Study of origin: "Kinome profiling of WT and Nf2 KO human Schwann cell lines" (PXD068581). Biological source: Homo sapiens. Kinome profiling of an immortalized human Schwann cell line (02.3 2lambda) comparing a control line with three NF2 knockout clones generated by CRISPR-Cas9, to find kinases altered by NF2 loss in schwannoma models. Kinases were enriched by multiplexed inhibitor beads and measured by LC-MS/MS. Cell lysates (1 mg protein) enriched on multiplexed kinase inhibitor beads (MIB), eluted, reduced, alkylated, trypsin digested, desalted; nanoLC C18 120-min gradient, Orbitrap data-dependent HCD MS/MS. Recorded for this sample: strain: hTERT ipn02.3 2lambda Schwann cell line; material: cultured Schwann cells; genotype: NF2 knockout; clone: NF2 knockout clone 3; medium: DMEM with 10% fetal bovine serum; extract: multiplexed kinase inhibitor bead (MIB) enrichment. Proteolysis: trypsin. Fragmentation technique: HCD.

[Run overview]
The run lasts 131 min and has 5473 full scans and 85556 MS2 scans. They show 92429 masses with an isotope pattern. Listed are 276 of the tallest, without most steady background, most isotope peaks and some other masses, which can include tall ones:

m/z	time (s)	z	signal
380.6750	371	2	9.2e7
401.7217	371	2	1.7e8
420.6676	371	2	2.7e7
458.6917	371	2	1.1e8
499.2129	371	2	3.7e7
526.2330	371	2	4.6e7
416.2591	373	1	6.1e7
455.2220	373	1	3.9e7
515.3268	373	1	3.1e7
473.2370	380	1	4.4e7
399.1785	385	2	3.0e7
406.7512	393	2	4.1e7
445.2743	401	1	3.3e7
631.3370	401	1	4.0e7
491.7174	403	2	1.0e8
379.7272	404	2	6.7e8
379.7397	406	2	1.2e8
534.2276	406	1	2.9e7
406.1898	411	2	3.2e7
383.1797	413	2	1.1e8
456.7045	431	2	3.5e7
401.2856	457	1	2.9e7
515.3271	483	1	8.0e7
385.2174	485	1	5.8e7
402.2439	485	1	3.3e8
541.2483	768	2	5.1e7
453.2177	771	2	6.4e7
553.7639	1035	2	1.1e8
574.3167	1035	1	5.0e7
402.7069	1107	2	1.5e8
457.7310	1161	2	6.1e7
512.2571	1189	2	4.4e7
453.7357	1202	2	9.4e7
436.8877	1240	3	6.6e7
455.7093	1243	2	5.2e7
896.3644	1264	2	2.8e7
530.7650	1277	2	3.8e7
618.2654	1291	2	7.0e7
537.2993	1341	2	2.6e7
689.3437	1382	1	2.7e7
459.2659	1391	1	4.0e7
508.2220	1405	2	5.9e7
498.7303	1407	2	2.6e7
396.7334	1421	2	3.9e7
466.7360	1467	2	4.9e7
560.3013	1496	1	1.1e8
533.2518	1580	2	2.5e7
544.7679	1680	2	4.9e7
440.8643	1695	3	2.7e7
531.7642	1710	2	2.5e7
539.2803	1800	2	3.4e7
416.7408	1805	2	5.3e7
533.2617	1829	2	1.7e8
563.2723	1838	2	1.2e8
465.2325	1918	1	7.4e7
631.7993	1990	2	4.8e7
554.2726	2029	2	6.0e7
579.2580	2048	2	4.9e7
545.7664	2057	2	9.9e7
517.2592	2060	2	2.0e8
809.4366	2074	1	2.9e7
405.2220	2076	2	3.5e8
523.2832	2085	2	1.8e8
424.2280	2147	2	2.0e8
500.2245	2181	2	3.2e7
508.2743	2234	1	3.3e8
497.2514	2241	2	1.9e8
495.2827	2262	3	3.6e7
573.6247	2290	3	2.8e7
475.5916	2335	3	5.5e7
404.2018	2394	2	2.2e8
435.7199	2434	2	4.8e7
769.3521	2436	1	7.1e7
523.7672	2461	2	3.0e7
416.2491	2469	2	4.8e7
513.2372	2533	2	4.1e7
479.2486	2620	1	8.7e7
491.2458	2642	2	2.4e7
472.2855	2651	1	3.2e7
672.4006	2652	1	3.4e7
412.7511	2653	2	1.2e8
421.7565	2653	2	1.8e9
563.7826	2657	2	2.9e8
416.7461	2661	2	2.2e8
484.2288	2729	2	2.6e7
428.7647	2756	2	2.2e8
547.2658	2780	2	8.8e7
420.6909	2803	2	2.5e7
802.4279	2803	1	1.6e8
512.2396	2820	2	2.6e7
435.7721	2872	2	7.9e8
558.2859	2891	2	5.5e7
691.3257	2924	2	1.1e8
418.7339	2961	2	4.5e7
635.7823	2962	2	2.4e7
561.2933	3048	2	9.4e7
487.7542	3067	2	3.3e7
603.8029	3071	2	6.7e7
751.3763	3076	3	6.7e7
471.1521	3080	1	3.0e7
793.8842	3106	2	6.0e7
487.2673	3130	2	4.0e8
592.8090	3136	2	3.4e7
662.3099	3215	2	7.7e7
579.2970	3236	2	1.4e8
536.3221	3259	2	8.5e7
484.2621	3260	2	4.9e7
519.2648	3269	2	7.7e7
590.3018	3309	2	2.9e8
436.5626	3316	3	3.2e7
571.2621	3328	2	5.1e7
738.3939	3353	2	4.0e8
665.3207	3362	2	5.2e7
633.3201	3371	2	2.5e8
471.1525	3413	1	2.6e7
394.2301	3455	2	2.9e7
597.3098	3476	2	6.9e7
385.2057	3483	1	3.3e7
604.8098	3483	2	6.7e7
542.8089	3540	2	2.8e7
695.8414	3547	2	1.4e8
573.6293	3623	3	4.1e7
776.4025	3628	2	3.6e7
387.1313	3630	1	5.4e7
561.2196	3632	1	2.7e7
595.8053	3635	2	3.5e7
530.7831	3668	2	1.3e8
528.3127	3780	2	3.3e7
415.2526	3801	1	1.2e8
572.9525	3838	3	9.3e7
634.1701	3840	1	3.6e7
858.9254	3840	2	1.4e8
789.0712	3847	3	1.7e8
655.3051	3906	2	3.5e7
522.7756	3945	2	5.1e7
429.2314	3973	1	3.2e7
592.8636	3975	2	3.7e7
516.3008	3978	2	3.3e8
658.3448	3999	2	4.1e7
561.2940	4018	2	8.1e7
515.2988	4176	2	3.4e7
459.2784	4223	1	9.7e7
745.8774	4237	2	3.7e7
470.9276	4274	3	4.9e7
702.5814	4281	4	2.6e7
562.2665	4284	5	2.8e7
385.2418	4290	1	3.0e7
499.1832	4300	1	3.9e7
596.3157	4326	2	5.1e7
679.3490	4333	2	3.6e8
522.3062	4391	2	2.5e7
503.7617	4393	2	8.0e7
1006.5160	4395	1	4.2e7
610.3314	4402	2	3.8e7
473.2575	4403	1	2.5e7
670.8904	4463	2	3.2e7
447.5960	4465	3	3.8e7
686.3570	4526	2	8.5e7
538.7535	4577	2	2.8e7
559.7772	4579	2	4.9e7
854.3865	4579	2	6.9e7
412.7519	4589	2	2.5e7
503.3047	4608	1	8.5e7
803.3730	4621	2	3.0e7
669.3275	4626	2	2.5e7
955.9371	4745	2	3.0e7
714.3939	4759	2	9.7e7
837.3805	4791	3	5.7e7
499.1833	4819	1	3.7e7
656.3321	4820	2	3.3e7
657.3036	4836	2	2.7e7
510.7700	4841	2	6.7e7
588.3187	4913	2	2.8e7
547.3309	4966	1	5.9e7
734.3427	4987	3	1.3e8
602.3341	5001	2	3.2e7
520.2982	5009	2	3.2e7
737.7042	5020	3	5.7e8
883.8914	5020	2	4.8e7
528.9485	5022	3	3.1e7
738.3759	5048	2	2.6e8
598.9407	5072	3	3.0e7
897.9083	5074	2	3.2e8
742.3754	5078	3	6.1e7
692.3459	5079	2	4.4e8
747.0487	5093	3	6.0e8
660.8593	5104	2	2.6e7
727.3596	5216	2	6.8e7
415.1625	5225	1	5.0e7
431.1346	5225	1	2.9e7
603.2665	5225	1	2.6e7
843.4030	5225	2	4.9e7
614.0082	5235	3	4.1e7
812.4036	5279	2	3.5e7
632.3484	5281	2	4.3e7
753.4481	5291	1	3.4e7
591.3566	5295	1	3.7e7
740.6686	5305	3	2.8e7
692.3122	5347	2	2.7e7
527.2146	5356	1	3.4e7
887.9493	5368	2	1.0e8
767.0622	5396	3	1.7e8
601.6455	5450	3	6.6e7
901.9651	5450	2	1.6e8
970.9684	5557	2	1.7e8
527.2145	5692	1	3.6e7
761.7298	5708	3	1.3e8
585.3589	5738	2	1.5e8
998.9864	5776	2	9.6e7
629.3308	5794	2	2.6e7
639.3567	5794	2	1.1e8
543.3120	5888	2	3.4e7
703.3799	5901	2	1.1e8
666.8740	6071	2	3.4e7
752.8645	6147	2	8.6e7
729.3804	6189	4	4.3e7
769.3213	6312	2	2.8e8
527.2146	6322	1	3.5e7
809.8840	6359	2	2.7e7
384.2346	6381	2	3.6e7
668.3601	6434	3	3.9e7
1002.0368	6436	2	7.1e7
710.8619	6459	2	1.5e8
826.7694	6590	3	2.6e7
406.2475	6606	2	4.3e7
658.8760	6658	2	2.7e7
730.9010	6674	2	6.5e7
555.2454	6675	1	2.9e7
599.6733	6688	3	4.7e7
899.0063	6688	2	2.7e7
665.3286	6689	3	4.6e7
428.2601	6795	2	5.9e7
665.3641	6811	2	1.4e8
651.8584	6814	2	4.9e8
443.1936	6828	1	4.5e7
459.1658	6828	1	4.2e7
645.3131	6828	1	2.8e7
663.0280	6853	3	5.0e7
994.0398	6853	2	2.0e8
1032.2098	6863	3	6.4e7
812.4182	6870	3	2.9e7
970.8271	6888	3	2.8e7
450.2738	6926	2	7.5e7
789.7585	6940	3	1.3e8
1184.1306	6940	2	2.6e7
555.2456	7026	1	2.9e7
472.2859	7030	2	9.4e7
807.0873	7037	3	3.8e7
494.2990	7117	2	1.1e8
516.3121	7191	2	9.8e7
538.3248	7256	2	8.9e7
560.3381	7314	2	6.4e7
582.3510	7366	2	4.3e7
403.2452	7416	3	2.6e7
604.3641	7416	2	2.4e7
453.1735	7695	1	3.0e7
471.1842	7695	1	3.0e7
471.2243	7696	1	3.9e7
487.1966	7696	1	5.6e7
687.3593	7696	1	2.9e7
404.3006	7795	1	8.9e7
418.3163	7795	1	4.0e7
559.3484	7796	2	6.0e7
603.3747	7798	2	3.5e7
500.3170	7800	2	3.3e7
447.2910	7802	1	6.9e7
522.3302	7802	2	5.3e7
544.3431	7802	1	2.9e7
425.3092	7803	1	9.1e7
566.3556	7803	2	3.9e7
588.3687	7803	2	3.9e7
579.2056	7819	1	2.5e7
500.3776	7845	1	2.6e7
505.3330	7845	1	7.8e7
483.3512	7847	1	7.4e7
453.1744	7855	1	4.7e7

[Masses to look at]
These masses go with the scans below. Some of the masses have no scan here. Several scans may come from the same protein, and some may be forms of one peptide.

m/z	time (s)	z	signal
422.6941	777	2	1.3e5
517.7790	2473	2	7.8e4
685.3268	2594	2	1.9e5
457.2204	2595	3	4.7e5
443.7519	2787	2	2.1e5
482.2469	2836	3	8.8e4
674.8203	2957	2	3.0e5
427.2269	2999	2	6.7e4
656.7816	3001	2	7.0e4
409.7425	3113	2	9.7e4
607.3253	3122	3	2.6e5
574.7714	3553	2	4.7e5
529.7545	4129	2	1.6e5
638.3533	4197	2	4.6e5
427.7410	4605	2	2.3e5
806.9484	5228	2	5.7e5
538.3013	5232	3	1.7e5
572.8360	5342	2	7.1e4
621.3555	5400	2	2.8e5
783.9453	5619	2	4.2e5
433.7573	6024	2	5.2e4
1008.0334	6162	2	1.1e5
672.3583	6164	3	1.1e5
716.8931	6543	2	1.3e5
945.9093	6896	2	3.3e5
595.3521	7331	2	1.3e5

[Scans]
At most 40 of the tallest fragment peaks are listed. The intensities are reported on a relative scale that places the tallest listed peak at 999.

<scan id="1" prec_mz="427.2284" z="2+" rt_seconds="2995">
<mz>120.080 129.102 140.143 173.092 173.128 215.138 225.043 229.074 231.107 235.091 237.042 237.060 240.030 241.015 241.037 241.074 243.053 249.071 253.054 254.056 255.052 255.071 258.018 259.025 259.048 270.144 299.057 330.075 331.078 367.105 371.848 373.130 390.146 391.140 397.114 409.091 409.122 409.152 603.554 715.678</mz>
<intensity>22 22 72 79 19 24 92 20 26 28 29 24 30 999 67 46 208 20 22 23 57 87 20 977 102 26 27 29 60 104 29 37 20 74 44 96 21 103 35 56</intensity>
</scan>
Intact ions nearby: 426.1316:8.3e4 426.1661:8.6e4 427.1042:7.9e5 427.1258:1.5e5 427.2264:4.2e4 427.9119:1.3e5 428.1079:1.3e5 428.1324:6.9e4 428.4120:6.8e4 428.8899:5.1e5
What each peak is: y1-H2O (129.102), a2 (215.138), immonium F (120.080)
Top candidate: LEM(ox)IGFK
Posterior probability: 0.30
Also possible: other (prob. 0.70)
From: Conserved oligomeric Golgi complex subunit 2 (COG2, Q14746), if the peptide is right

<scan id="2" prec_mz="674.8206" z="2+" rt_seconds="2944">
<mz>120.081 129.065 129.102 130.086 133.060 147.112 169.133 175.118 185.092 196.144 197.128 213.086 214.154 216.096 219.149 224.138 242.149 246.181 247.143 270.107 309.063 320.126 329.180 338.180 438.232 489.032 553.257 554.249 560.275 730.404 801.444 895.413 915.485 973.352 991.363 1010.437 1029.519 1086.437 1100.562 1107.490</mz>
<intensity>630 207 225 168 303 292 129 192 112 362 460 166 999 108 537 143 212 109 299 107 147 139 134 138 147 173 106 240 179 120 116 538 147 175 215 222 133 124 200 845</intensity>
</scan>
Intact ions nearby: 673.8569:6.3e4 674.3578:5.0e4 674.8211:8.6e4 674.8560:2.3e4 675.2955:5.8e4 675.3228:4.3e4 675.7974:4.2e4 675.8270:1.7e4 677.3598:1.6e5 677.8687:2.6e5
What each peak is: y1 (147.112), y4 (438.232), y5 (553.257), y9 (895.413), y10 (1010.437), y11 (1107.490), y11^2 (554.249), b2 (242.149), y1-H2O (129.102), y1-NH3 (130.086), b2-H2O (224.138), a2 (214.154), internal PD-CO (185.092), internal PD (213.086), internal PDG (270.107), immonium F (120.081)
Top candidate: QIPDGPTSDSGFK
Posterior probability: 0.99
From: Importin-9 (IPO9, Q96P70)

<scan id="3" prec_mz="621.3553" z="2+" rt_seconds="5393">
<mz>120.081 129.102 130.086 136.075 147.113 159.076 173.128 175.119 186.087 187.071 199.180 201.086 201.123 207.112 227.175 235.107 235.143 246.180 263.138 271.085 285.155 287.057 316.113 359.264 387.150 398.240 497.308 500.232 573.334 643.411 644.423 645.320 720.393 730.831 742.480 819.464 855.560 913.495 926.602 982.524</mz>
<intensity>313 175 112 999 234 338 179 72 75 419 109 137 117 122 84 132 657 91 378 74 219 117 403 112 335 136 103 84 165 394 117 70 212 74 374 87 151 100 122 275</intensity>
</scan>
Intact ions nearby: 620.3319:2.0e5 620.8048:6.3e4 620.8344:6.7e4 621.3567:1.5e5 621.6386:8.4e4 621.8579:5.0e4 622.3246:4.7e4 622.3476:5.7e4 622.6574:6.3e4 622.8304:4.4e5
What each peak is: y1 (147.113), y2 (246.180), y3 (359.264), y6 (643.411), y7 (742.480), y8 (855.560), y9 (926.602), b2 (187.071), b3 (316.113), b4 (387.150), b5 (500.232), y1-H2O (129.102), y1-NH3 (130.086), a2 (159.076), internal VGQ (285.155), internal LVGQ (398.240)
Top candidate: DAEALVGQVLVK
Posterior probability: 0.99
From: Conserved oligomeric Golgi complex subunit 2 (COG2, Q14746)

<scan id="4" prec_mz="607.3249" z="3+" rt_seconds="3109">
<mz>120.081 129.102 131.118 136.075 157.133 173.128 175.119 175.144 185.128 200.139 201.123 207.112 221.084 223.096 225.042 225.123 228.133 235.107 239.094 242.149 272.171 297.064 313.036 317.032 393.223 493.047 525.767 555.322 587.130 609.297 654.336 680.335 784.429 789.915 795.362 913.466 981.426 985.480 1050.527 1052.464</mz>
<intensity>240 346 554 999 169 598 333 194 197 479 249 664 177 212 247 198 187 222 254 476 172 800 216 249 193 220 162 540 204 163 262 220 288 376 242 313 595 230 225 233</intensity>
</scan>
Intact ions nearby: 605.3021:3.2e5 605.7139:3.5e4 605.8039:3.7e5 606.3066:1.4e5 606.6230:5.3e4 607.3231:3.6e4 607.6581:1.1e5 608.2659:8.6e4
What each peak is: y1 (175.119), y5 (555.322), y7 (784.429), y8 (913.466), y9 (1050.527), y9^2 (525.767), y12^2 (654.336), y15^2 (789.915), b2 (242.149), b2-NH3 (225.123)
Top candidate: LQATVSGLHETQPPSVR
Posterior probability: 0.90
From: Importin-9 (IPO9, Q96P70)

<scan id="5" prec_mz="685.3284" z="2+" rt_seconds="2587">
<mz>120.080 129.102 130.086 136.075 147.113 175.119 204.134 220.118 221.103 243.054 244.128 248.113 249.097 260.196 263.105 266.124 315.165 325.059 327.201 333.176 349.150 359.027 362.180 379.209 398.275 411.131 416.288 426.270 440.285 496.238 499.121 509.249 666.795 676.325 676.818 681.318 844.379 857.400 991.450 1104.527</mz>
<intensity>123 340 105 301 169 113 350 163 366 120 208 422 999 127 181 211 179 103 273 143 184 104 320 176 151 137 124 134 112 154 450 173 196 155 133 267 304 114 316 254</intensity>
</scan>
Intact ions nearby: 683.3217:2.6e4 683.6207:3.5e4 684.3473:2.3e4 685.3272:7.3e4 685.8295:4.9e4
What each peak is: y1 (147.113), y2 (204.134), y3 (333.176), y4 (496.238), y6 (681.318), y7 (844.379), y8 (991.450), y9 (1104.527), b2 (266.124), b3 (379.209), y1-H2O (129.102), y1-NH3 (130.086), y3-H2O (315.165), b2-H2O (248.113), b2-NH3 (249.097), b3-NH3 (362.180), b4-NH3 (509.249), precursor-H2O^2 (676.325), precursor-NH3^2 (676.818), internal YGQ (349.150), immonium F (120.080), immonium Y (136.075)
Top candidate: QHLFYGQYEGK
Posterior probability: 0.99
From: Importin-9 (IPO9, Q96P70)

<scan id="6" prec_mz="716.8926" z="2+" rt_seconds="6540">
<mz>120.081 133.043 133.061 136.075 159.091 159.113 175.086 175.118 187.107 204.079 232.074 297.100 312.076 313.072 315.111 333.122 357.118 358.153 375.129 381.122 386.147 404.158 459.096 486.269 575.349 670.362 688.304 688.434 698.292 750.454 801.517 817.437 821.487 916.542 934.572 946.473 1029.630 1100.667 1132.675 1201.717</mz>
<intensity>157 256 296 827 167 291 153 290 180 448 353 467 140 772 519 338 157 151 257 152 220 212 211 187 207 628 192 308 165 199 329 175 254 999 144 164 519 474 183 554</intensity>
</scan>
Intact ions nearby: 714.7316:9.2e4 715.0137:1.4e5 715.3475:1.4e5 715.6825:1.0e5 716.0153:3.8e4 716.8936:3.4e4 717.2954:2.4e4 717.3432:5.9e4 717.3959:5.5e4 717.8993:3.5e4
What each peak is: y1 (175.118), y5 (575.349), y6 (688.434), y7 (801.517), y8 (916.542), y9 (1029.630), y10 (1100.667), y11 (1201.717), b2 (232.074), b3 (333.122), b4 (404.158), b3-H2O (315.111), b4-H2O (386.147), a1 (133.043), a2 (204.079)
Top candidate: C(cam)ATAIDILTTVVR
Posterior probability: 0.99
From: Importin-9 (IPO9, Q96P70)

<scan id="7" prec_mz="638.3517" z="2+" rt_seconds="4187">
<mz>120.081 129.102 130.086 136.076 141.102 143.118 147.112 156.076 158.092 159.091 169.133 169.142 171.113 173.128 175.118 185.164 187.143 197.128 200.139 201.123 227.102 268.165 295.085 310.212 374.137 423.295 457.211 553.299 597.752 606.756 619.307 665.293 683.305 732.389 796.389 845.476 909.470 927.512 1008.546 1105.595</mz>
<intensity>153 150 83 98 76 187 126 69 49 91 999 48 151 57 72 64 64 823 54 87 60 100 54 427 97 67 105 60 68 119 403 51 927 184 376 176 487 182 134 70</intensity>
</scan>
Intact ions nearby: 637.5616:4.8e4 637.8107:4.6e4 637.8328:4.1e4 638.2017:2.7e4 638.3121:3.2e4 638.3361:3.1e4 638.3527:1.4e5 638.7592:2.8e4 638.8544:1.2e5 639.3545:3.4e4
What each peak is: y1 (147.112), y3 (457.211), y5 (683.305), y6 (796.389), y7 (909.470), y8 (1008.546), y9 (1105.595), y9^2 (553.299), b2 (171.113), b3 (268.165), y1-H2O (129.102), y1-NH3 (130.086), y5-CH4SO (619.307), y5-H2O (665.293), y6-CH4SO (732.389), y7-CH4SO (845.476), a2 (143.118), internal PVI (310.212), internal PEM(ox) (374.137), internal PVIL (423.295), immonium Y (136.076)
Top candidate: VAPVILPEM(ox)YK
Posterior probability: 0.99
From: Importin-9 (IPO9, Q96P70)

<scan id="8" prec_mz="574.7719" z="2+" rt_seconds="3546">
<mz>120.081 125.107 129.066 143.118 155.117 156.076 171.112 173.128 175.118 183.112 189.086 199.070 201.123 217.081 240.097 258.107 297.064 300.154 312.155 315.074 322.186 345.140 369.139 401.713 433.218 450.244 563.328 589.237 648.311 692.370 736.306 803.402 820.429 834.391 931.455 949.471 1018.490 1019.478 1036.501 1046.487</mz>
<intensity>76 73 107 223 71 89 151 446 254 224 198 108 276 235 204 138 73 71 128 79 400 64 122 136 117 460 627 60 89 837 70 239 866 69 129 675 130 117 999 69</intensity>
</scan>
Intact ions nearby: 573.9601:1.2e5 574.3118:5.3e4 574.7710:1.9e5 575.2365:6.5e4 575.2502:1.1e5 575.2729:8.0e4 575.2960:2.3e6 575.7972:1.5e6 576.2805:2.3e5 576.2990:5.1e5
What each peak is: y1 (156.076), y5 (589.237), y6 (736.306), b2 (171.112), b3 (300.154), a2 (143.118), immonium F (120.081)
Top candidate: AVEIFTTC(cam)AH
Posterior probability: 0.80
Also possible: other (prob. 0.20)
From: Importin-9 (IPO9, Q96P70), if the peptide is right

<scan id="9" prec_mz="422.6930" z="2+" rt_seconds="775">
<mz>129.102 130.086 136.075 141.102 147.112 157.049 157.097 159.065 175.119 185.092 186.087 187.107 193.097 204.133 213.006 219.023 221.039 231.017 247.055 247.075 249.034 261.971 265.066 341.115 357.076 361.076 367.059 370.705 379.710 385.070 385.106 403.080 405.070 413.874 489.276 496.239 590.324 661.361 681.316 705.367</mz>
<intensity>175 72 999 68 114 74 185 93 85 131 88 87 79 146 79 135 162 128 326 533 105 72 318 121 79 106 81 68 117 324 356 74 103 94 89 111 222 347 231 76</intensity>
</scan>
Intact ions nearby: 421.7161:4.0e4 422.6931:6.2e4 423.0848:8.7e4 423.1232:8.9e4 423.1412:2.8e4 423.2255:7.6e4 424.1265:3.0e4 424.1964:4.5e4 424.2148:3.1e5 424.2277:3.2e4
Relative to scan 5, the neutral mass is about 525.27 Da lighter. Shared peaks include scan 5's y1, y2, y4 and y6.
What each peak is: y1 (147.112), y2 (204.133), y4 (496.239), y6 (681.316), y1-H2O (129.102), y1-NH3 (130.086), y2-NH3 (187.107), a2 (193.097), immonium Y (136.075)
Top candidate: YGQYEGK
Posterior probability: 0.80
Also possible: other (prob. 0.20)
From: Importin-9 (IPO9, Q96P70), if the peptide is right

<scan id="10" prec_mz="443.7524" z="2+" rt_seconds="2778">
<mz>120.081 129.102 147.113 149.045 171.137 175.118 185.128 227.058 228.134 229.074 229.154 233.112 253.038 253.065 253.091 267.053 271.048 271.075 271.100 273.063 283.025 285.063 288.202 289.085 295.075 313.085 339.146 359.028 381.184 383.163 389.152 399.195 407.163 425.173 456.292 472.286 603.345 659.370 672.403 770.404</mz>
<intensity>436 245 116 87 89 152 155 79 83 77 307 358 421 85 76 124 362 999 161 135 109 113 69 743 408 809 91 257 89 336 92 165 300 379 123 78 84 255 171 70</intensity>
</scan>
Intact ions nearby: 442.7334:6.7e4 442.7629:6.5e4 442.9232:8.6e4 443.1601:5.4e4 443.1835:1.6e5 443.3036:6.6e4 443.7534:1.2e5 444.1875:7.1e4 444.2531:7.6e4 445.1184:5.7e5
What each peak is: y1 (175.118), y2 (288.202), y5 (659.370), b2 (228.134), y6-NH3 (770.404)
Top candidate: VQLEELR
Posterior probability: 0.85
Also possible: other (prob. 0.15)
From: Conserved oligomeric Golgi complex subunit 2 (COG2, Q14746)

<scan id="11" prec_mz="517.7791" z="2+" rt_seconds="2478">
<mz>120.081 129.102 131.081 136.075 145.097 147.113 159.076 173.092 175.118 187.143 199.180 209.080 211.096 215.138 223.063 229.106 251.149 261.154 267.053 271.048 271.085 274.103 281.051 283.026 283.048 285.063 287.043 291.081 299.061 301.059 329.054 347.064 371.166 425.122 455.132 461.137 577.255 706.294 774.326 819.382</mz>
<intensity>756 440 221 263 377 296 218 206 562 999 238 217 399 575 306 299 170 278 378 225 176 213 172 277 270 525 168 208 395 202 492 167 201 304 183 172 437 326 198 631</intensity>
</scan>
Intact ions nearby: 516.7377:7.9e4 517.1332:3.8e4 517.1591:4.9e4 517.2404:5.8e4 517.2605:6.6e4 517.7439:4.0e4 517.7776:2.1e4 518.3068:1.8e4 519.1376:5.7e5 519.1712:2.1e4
What each peak is: y1 (147.113), y2 (261.154), b2 (173.092), y1-H2O (129.102), a2 (145.097)
Top candidate: TAM(ox)VELINK
Posterior probability: 0.90
From: Conserved oligomeric Golgi complex subunit 2 (COG2, Q14746)

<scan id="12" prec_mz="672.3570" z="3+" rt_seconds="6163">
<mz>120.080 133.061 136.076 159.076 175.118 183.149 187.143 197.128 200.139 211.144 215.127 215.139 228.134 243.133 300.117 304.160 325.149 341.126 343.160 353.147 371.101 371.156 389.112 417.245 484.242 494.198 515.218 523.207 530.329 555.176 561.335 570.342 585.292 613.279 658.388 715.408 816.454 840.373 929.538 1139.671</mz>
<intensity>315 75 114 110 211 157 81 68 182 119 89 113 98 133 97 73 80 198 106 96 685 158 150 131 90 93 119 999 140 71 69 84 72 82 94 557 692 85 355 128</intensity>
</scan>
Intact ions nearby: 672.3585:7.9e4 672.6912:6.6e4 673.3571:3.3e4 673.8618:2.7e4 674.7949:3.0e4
What each peak is: y1 (175.118), y2 (304.160), y3 (417.245), y4 (530.329), y5 (658.388), y6 (715.408), y7 (816.454), y8 (929.538), y10 (1139.671), y10^2 (570.342), y10-H2O^2 (561.335), b3-H2O (300.117), b4-H2O (371.156), b5-H2O (484.242), b6-H2O (613.279), internal SA (159.076), internal PL-CO (183.149), internal LT-CO (187.143), internal LT-H2O (197.128), internal PL (211.144), internal LT (215.139), internal LE (243.133), internal ASSP (343.160)
Top candidate: ETSALEASSPLLTGQILER
Posterior probability: 0.99
From: Conserved oligomeric Golgi complex subunit 2 (COG2, Q14746)

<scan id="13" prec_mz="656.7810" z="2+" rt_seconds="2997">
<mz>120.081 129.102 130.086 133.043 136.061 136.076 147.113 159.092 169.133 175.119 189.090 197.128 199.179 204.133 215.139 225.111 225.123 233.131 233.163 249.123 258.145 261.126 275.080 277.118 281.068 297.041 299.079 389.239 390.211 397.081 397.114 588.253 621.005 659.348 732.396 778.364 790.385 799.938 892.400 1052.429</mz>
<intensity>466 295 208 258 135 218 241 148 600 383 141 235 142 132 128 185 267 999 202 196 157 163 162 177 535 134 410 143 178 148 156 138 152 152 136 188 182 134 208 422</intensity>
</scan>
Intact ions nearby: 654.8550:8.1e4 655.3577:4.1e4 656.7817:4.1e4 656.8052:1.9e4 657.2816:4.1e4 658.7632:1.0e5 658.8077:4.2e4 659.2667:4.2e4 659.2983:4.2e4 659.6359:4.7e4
What each peak is: y1 (147.113), y3 (389.239), y6 (778.364), y7 (892.400), y8 (1052.429), b2 (261.126), y1-H2O (129.102), y1-NH3 (130.086), y2-H2O (258.145), b2-CH4SO (197.128), a2 (233.131), immonium C(cam) (133.043)
Top candidate: M(ox)IC(cam)NMEELEK
Posterior probability: 0.99
From: Importin-9 (IPO9, Q96P70)

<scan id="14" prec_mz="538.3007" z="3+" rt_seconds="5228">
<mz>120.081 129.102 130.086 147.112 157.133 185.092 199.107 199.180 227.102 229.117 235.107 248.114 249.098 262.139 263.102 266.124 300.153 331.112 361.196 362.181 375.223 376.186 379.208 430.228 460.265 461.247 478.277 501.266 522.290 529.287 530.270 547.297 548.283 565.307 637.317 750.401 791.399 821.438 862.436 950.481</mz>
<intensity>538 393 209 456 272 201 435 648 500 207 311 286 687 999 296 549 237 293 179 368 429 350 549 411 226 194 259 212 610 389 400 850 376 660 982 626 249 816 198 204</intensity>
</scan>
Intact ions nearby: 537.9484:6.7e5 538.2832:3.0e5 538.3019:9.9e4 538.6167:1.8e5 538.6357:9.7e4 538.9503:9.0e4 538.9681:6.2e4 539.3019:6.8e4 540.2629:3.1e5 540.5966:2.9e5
What each peak is: y1 (147.112), y2 (262.139), y4 (430.228), y5 (501.266), y14^2 (750.401), y1-H2O (129.102), y1-NH3 (130.086), a2 (199.180)
Top candidate: LIPTLVSIM(ox)QAPADK
Posterior probability: 0.90
From: Importin-9 (IPO9, Q96P70)

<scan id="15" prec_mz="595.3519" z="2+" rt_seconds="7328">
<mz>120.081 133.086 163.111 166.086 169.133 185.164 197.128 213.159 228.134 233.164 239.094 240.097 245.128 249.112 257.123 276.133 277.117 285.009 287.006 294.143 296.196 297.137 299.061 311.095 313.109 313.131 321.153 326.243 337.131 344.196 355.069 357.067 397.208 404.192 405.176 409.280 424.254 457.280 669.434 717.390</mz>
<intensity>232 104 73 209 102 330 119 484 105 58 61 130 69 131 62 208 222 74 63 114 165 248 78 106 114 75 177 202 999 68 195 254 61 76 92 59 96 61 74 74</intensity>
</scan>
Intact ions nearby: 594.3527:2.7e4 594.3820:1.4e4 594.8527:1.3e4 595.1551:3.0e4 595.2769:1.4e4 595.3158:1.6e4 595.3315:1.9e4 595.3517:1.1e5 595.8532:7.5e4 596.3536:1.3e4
What each peak is: y1 (166.086), y2 (294.143), y6 (717.390), b2 (213.159), b3 (326.243), b6 (669.434), y2-H2O (276.133), y2-NH3 (277.117), y3-H2O (404.192), y3-NH3 (405.176), a2 (185.164), internal PVV (296.196), internal FPV (344.196), internal PVVQ (424.254), internal IFPV (457.280), immonium F (120.081)
Top candidate: VLIFPVVQQF
Posterior probability: 0.99
From: Importin-9 (IPO9, Q96P70)

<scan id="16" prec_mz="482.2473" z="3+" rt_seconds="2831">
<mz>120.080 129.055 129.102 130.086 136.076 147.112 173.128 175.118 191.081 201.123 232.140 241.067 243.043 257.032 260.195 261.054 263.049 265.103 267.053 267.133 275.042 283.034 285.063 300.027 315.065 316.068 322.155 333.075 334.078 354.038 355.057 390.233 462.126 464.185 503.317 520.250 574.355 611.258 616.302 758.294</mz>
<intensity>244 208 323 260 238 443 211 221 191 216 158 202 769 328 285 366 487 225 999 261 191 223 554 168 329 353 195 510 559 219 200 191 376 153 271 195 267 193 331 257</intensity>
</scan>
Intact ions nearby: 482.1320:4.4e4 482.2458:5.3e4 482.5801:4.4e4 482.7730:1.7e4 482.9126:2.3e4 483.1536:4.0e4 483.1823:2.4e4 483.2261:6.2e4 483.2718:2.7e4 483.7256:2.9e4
What each peak is: y1 (147.112), y4 (390.233), y5 (503.317), y6 (574.355), b5 (611.258), b6 (758.294), y1-H2O (129.102), y1-NH3 (130.086)
Top candidate: IHEAC(cam)M(ox)LALGSVK
Posterior probability: 0.99
From: Importin-9 (IPO9, Q96P70)

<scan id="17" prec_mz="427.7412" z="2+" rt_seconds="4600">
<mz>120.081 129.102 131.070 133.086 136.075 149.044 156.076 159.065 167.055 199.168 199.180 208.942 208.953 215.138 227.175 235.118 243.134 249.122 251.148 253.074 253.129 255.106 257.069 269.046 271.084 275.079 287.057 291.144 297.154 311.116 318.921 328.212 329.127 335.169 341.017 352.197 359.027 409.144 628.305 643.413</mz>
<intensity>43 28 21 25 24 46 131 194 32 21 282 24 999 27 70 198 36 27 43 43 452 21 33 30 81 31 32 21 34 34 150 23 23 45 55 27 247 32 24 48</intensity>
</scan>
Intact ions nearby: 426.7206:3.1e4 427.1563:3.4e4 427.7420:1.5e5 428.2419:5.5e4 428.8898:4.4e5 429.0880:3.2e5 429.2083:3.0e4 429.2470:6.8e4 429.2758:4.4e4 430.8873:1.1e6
What each peak is: y1 (156.076), y2 (253.129), y3 (352.197), y5 (628.305), b2 (227.175), y2-H2O (235.118), a2 (199.180), immonium F (120.081)
Top candidate: LLEFVPH
Posterior probability: 0.90
From: Conserved oligomeric Golgi complex subunit 2 (COG2, Q14746)

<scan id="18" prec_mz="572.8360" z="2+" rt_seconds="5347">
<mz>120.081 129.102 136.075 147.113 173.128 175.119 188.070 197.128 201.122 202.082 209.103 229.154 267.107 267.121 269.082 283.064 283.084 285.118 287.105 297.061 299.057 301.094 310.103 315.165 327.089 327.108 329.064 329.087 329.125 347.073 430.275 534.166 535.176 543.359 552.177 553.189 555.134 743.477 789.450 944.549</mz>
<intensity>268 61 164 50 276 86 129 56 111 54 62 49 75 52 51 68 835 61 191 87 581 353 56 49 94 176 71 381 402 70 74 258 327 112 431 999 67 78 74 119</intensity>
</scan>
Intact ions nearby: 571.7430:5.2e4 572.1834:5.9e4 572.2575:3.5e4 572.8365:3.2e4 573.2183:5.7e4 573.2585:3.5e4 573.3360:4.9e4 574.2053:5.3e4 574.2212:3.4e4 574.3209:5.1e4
What each peak is: y1 (175.119), y4 (430.275), y5 (543.359), y7 (743.477), y9 (944.549), b2 (201.122), b3 (315.165), a2 (173.128)
Top candidate: SLNSSILAALR
Posterior probability: 0.85
Also possible: other (prob. 0.15)
From: Phosphorylase b kinase regulatory subunit alpha, skeletal muscle isoform (PHKA1, P46020)

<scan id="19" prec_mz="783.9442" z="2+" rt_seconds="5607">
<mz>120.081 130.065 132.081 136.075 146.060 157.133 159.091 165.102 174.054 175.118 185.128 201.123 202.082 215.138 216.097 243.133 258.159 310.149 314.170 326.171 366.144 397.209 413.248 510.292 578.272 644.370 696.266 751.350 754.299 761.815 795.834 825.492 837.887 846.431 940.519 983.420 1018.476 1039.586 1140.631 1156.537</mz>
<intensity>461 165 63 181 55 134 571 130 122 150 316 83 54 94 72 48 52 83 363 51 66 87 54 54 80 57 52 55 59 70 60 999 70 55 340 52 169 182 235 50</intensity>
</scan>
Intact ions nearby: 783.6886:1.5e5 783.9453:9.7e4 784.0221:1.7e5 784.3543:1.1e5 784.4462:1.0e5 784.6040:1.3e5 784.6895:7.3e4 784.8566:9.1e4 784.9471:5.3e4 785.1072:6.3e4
What each peak is: y1 (175.118), y8 (825.492), y8^2 (413.248), y9 (940.519), y10 (1039.586), y11 (1140.631), b2 (185.128), b3 (314.170), b5-H2O (510.292), a2 (157.133), internal TV (201.123), internal LT (215.138), internal EL (243.133)
Top candidate: LAELTVDPQGALAIR
Posterior probability: 0.99
From: Importin-9 (IPO9, Q96P70)

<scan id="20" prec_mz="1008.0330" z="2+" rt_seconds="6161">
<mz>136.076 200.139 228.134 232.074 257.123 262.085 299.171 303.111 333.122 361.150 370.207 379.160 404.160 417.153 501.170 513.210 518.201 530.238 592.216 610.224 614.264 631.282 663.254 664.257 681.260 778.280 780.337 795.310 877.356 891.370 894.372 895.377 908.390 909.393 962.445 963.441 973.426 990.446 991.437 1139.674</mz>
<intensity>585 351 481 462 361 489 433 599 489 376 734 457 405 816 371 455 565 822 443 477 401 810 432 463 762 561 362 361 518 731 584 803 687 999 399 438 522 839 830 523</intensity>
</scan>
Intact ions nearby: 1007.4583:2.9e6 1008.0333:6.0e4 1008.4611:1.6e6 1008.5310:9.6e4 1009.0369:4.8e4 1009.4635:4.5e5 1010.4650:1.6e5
What each peak is: y10 (1139.674), b6 (631.282)
Top candidate: ETSALEASSPLLTGQILER
Posterior probability: 0.60
Also possible: other (prob. 0.40)
From: Conserved oligomeric Golgi complex subunit 2 (COG2, Q14746), if the peptide is right

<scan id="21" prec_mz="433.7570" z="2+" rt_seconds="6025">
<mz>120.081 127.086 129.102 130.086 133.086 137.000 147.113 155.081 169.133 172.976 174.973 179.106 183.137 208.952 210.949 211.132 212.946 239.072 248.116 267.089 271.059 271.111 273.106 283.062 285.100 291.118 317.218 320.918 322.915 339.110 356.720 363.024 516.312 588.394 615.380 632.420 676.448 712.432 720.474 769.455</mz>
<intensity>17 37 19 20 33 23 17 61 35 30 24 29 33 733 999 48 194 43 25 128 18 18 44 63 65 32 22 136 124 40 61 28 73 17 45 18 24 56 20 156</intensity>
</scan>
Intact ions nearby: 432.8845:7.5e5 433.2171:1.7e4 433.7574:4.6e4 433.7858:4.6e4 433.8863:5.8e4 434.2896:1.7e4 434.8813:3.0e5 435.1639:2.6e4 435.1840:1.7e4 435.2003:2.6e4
What each peak is: y1 (147.113), y3 (317.218), y5 (516.312), y6 (615.380), y7 (712.432), y7^2 (356.720), y8 (769.455), b2 (155.081), y1-H2O (129.102), y1-NH3 (130.086), a2 (127.086)
Top candidate: PGPVAQGLK
Posterior probability: 0.99
From: Importin-9 (IPO9, Q96P70)

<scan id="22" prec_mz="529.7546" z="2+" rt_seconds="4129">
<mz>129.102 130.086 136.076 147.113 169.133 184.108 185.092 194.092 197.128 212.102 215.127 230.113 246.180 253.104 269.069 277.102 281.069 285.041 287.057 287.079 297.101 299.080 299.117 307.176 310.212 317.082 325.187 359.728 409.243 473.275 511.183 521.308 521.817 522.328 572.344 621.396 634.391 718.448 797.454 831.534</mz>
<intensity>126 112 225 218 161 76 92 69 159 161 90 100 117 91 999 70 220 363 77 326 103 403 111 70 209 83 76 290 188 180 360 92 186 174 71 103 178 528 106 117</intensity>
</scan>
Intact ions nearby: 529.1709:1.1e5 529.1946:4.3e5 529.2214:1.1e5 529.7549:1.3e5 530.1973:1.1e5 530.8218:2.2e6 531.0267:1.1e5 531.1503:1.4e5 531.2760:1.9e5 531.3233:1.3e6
What each peak is: y1 (147.113), y1-H2O (129.102), y1-NH3 (130.086), immonium Y (136.076)
Top candidate: DDLELYYK
Posterior probability: 0.60
Also possible: other (prob. 0.40)
From: Conserved oligomeric Golgi complex subunit 2 (COG2, Q14746), if the peptide is right

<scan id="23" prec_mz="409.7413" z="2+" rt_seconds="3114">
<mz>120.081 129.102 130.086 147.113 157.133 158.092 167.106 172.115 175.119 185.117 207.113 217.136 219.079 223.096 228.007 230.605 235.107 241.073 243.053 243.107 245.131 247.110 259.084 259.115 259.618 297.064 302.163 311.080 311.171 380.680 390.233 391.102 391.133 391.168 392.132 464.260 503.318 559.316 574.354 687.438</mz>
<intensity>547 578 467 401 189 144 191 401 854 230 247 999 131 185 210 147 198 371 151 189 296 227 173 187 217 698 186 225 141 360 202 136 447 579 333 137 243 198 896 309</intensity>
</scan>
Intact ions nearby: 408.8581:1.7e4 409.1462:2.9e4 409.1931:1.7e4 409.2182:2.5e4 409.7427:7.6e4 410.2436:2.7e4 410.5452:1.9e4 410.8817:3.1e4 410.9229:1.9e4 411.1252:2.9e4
Relative to scan 16, this peptide measures about 626.25 Da lighter. The peaks in common include scan 16's y1, y4, y5 and y6.
What each peak is: y1 (147.113), y4 (390.233), y5 (503.318), y6 (574.354), y7 (687.438), b2 (245.131), y1-H2O (129.102), y1-NH3 (130.086), a2 (217.136)
Top candidate: MLALGSVK
Posterior probability: 0.99
From: Importin-9 (IPO9, Q96P70)

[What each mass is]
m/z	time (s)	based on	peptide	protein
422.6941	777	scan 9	YGQYEGK (uncertain)	IPO9, if the peptide is right
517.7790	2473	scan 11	TAM(ox)VELINK	COG2
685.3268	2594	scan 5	QHLFYGQYEGK	IPO9
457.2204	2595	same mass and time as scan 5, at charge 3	QHLFYGQYEGK	IPO9
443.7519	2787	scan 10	VQLEELR	COG2
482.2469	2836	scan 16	IHEAC(cam)M(ox)LALGSVK	IPO9
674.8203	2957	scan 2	QIPDGPTSDSGFK	IPO9
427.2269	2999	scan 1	LEM(ox)IGFK (only a guess)	COG2, if the peptide is right
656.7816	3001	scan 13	M(ox)IC(cam)NMEELEK	IPO9
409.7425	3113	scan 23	MLALGSVK	IPO9
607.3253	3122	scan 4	LQATVSGLHETQPPSVR	IPO9
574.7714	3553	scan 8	AVEIFTTC(cam)AH (uncertain)	IPO9, if the peptide is right
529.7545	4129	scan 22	DDLELYYK (uncertain)	COG2, if the peptide is right
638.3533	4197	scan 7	VAPVILPEM(ox)YK	IPO9
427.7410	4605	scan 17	LLEFVPH	COG2
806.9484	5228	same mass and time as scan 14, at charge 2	LIPTLVSIM(ox)QAPADK	IPO9
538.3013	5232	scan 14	LIPTLVSIM(ox)QAPADK	IPO9
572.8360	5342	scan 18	SLNSSILAALR	PHKA1
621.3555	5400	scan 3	DAEALVGQVLVK	COG2
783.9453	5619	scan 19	LAELTVDPQGALAIR	IPO9
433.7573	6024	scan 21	PGPVAQGLK	IPO9
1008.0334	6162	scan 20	ETSALEASSPLLTGQILER (uncertain)	COG2, if the peptide is right
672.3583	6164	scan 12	ETSALEASSPLLTGQILER	COG2
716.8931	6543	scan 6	C(cam)ATAIDILTTVVR	IPO9
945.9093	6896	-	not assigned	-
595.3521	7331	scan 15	VLIFPVVQQF	IPO9

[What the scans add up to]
- Scans 2, 4, 5, 6, 7, 13, 14, 15, 16, 19, 21 and 23: 12 peptides of Importin-9 (IPO9, Q96P70). These scans cover residues 14-22, 60-74, 185-195, 221-230, 235-244, 253-265, 446-458, 518-534, 647-661, 667-679 and 847-857 of its 1041 residues. Scans 8 and 9 may belong here too.
- Scans 3, 10, 11, 12 and 17: 5 peptides of Conserved oligomeric Golgi complex subunit 2 (COG2, Q14746). These scans cover residues 40-46, 58-66, 154-172, 242-253 and 279-285 of its 738 residues. Scans 1, 20 and 22 may belong here too.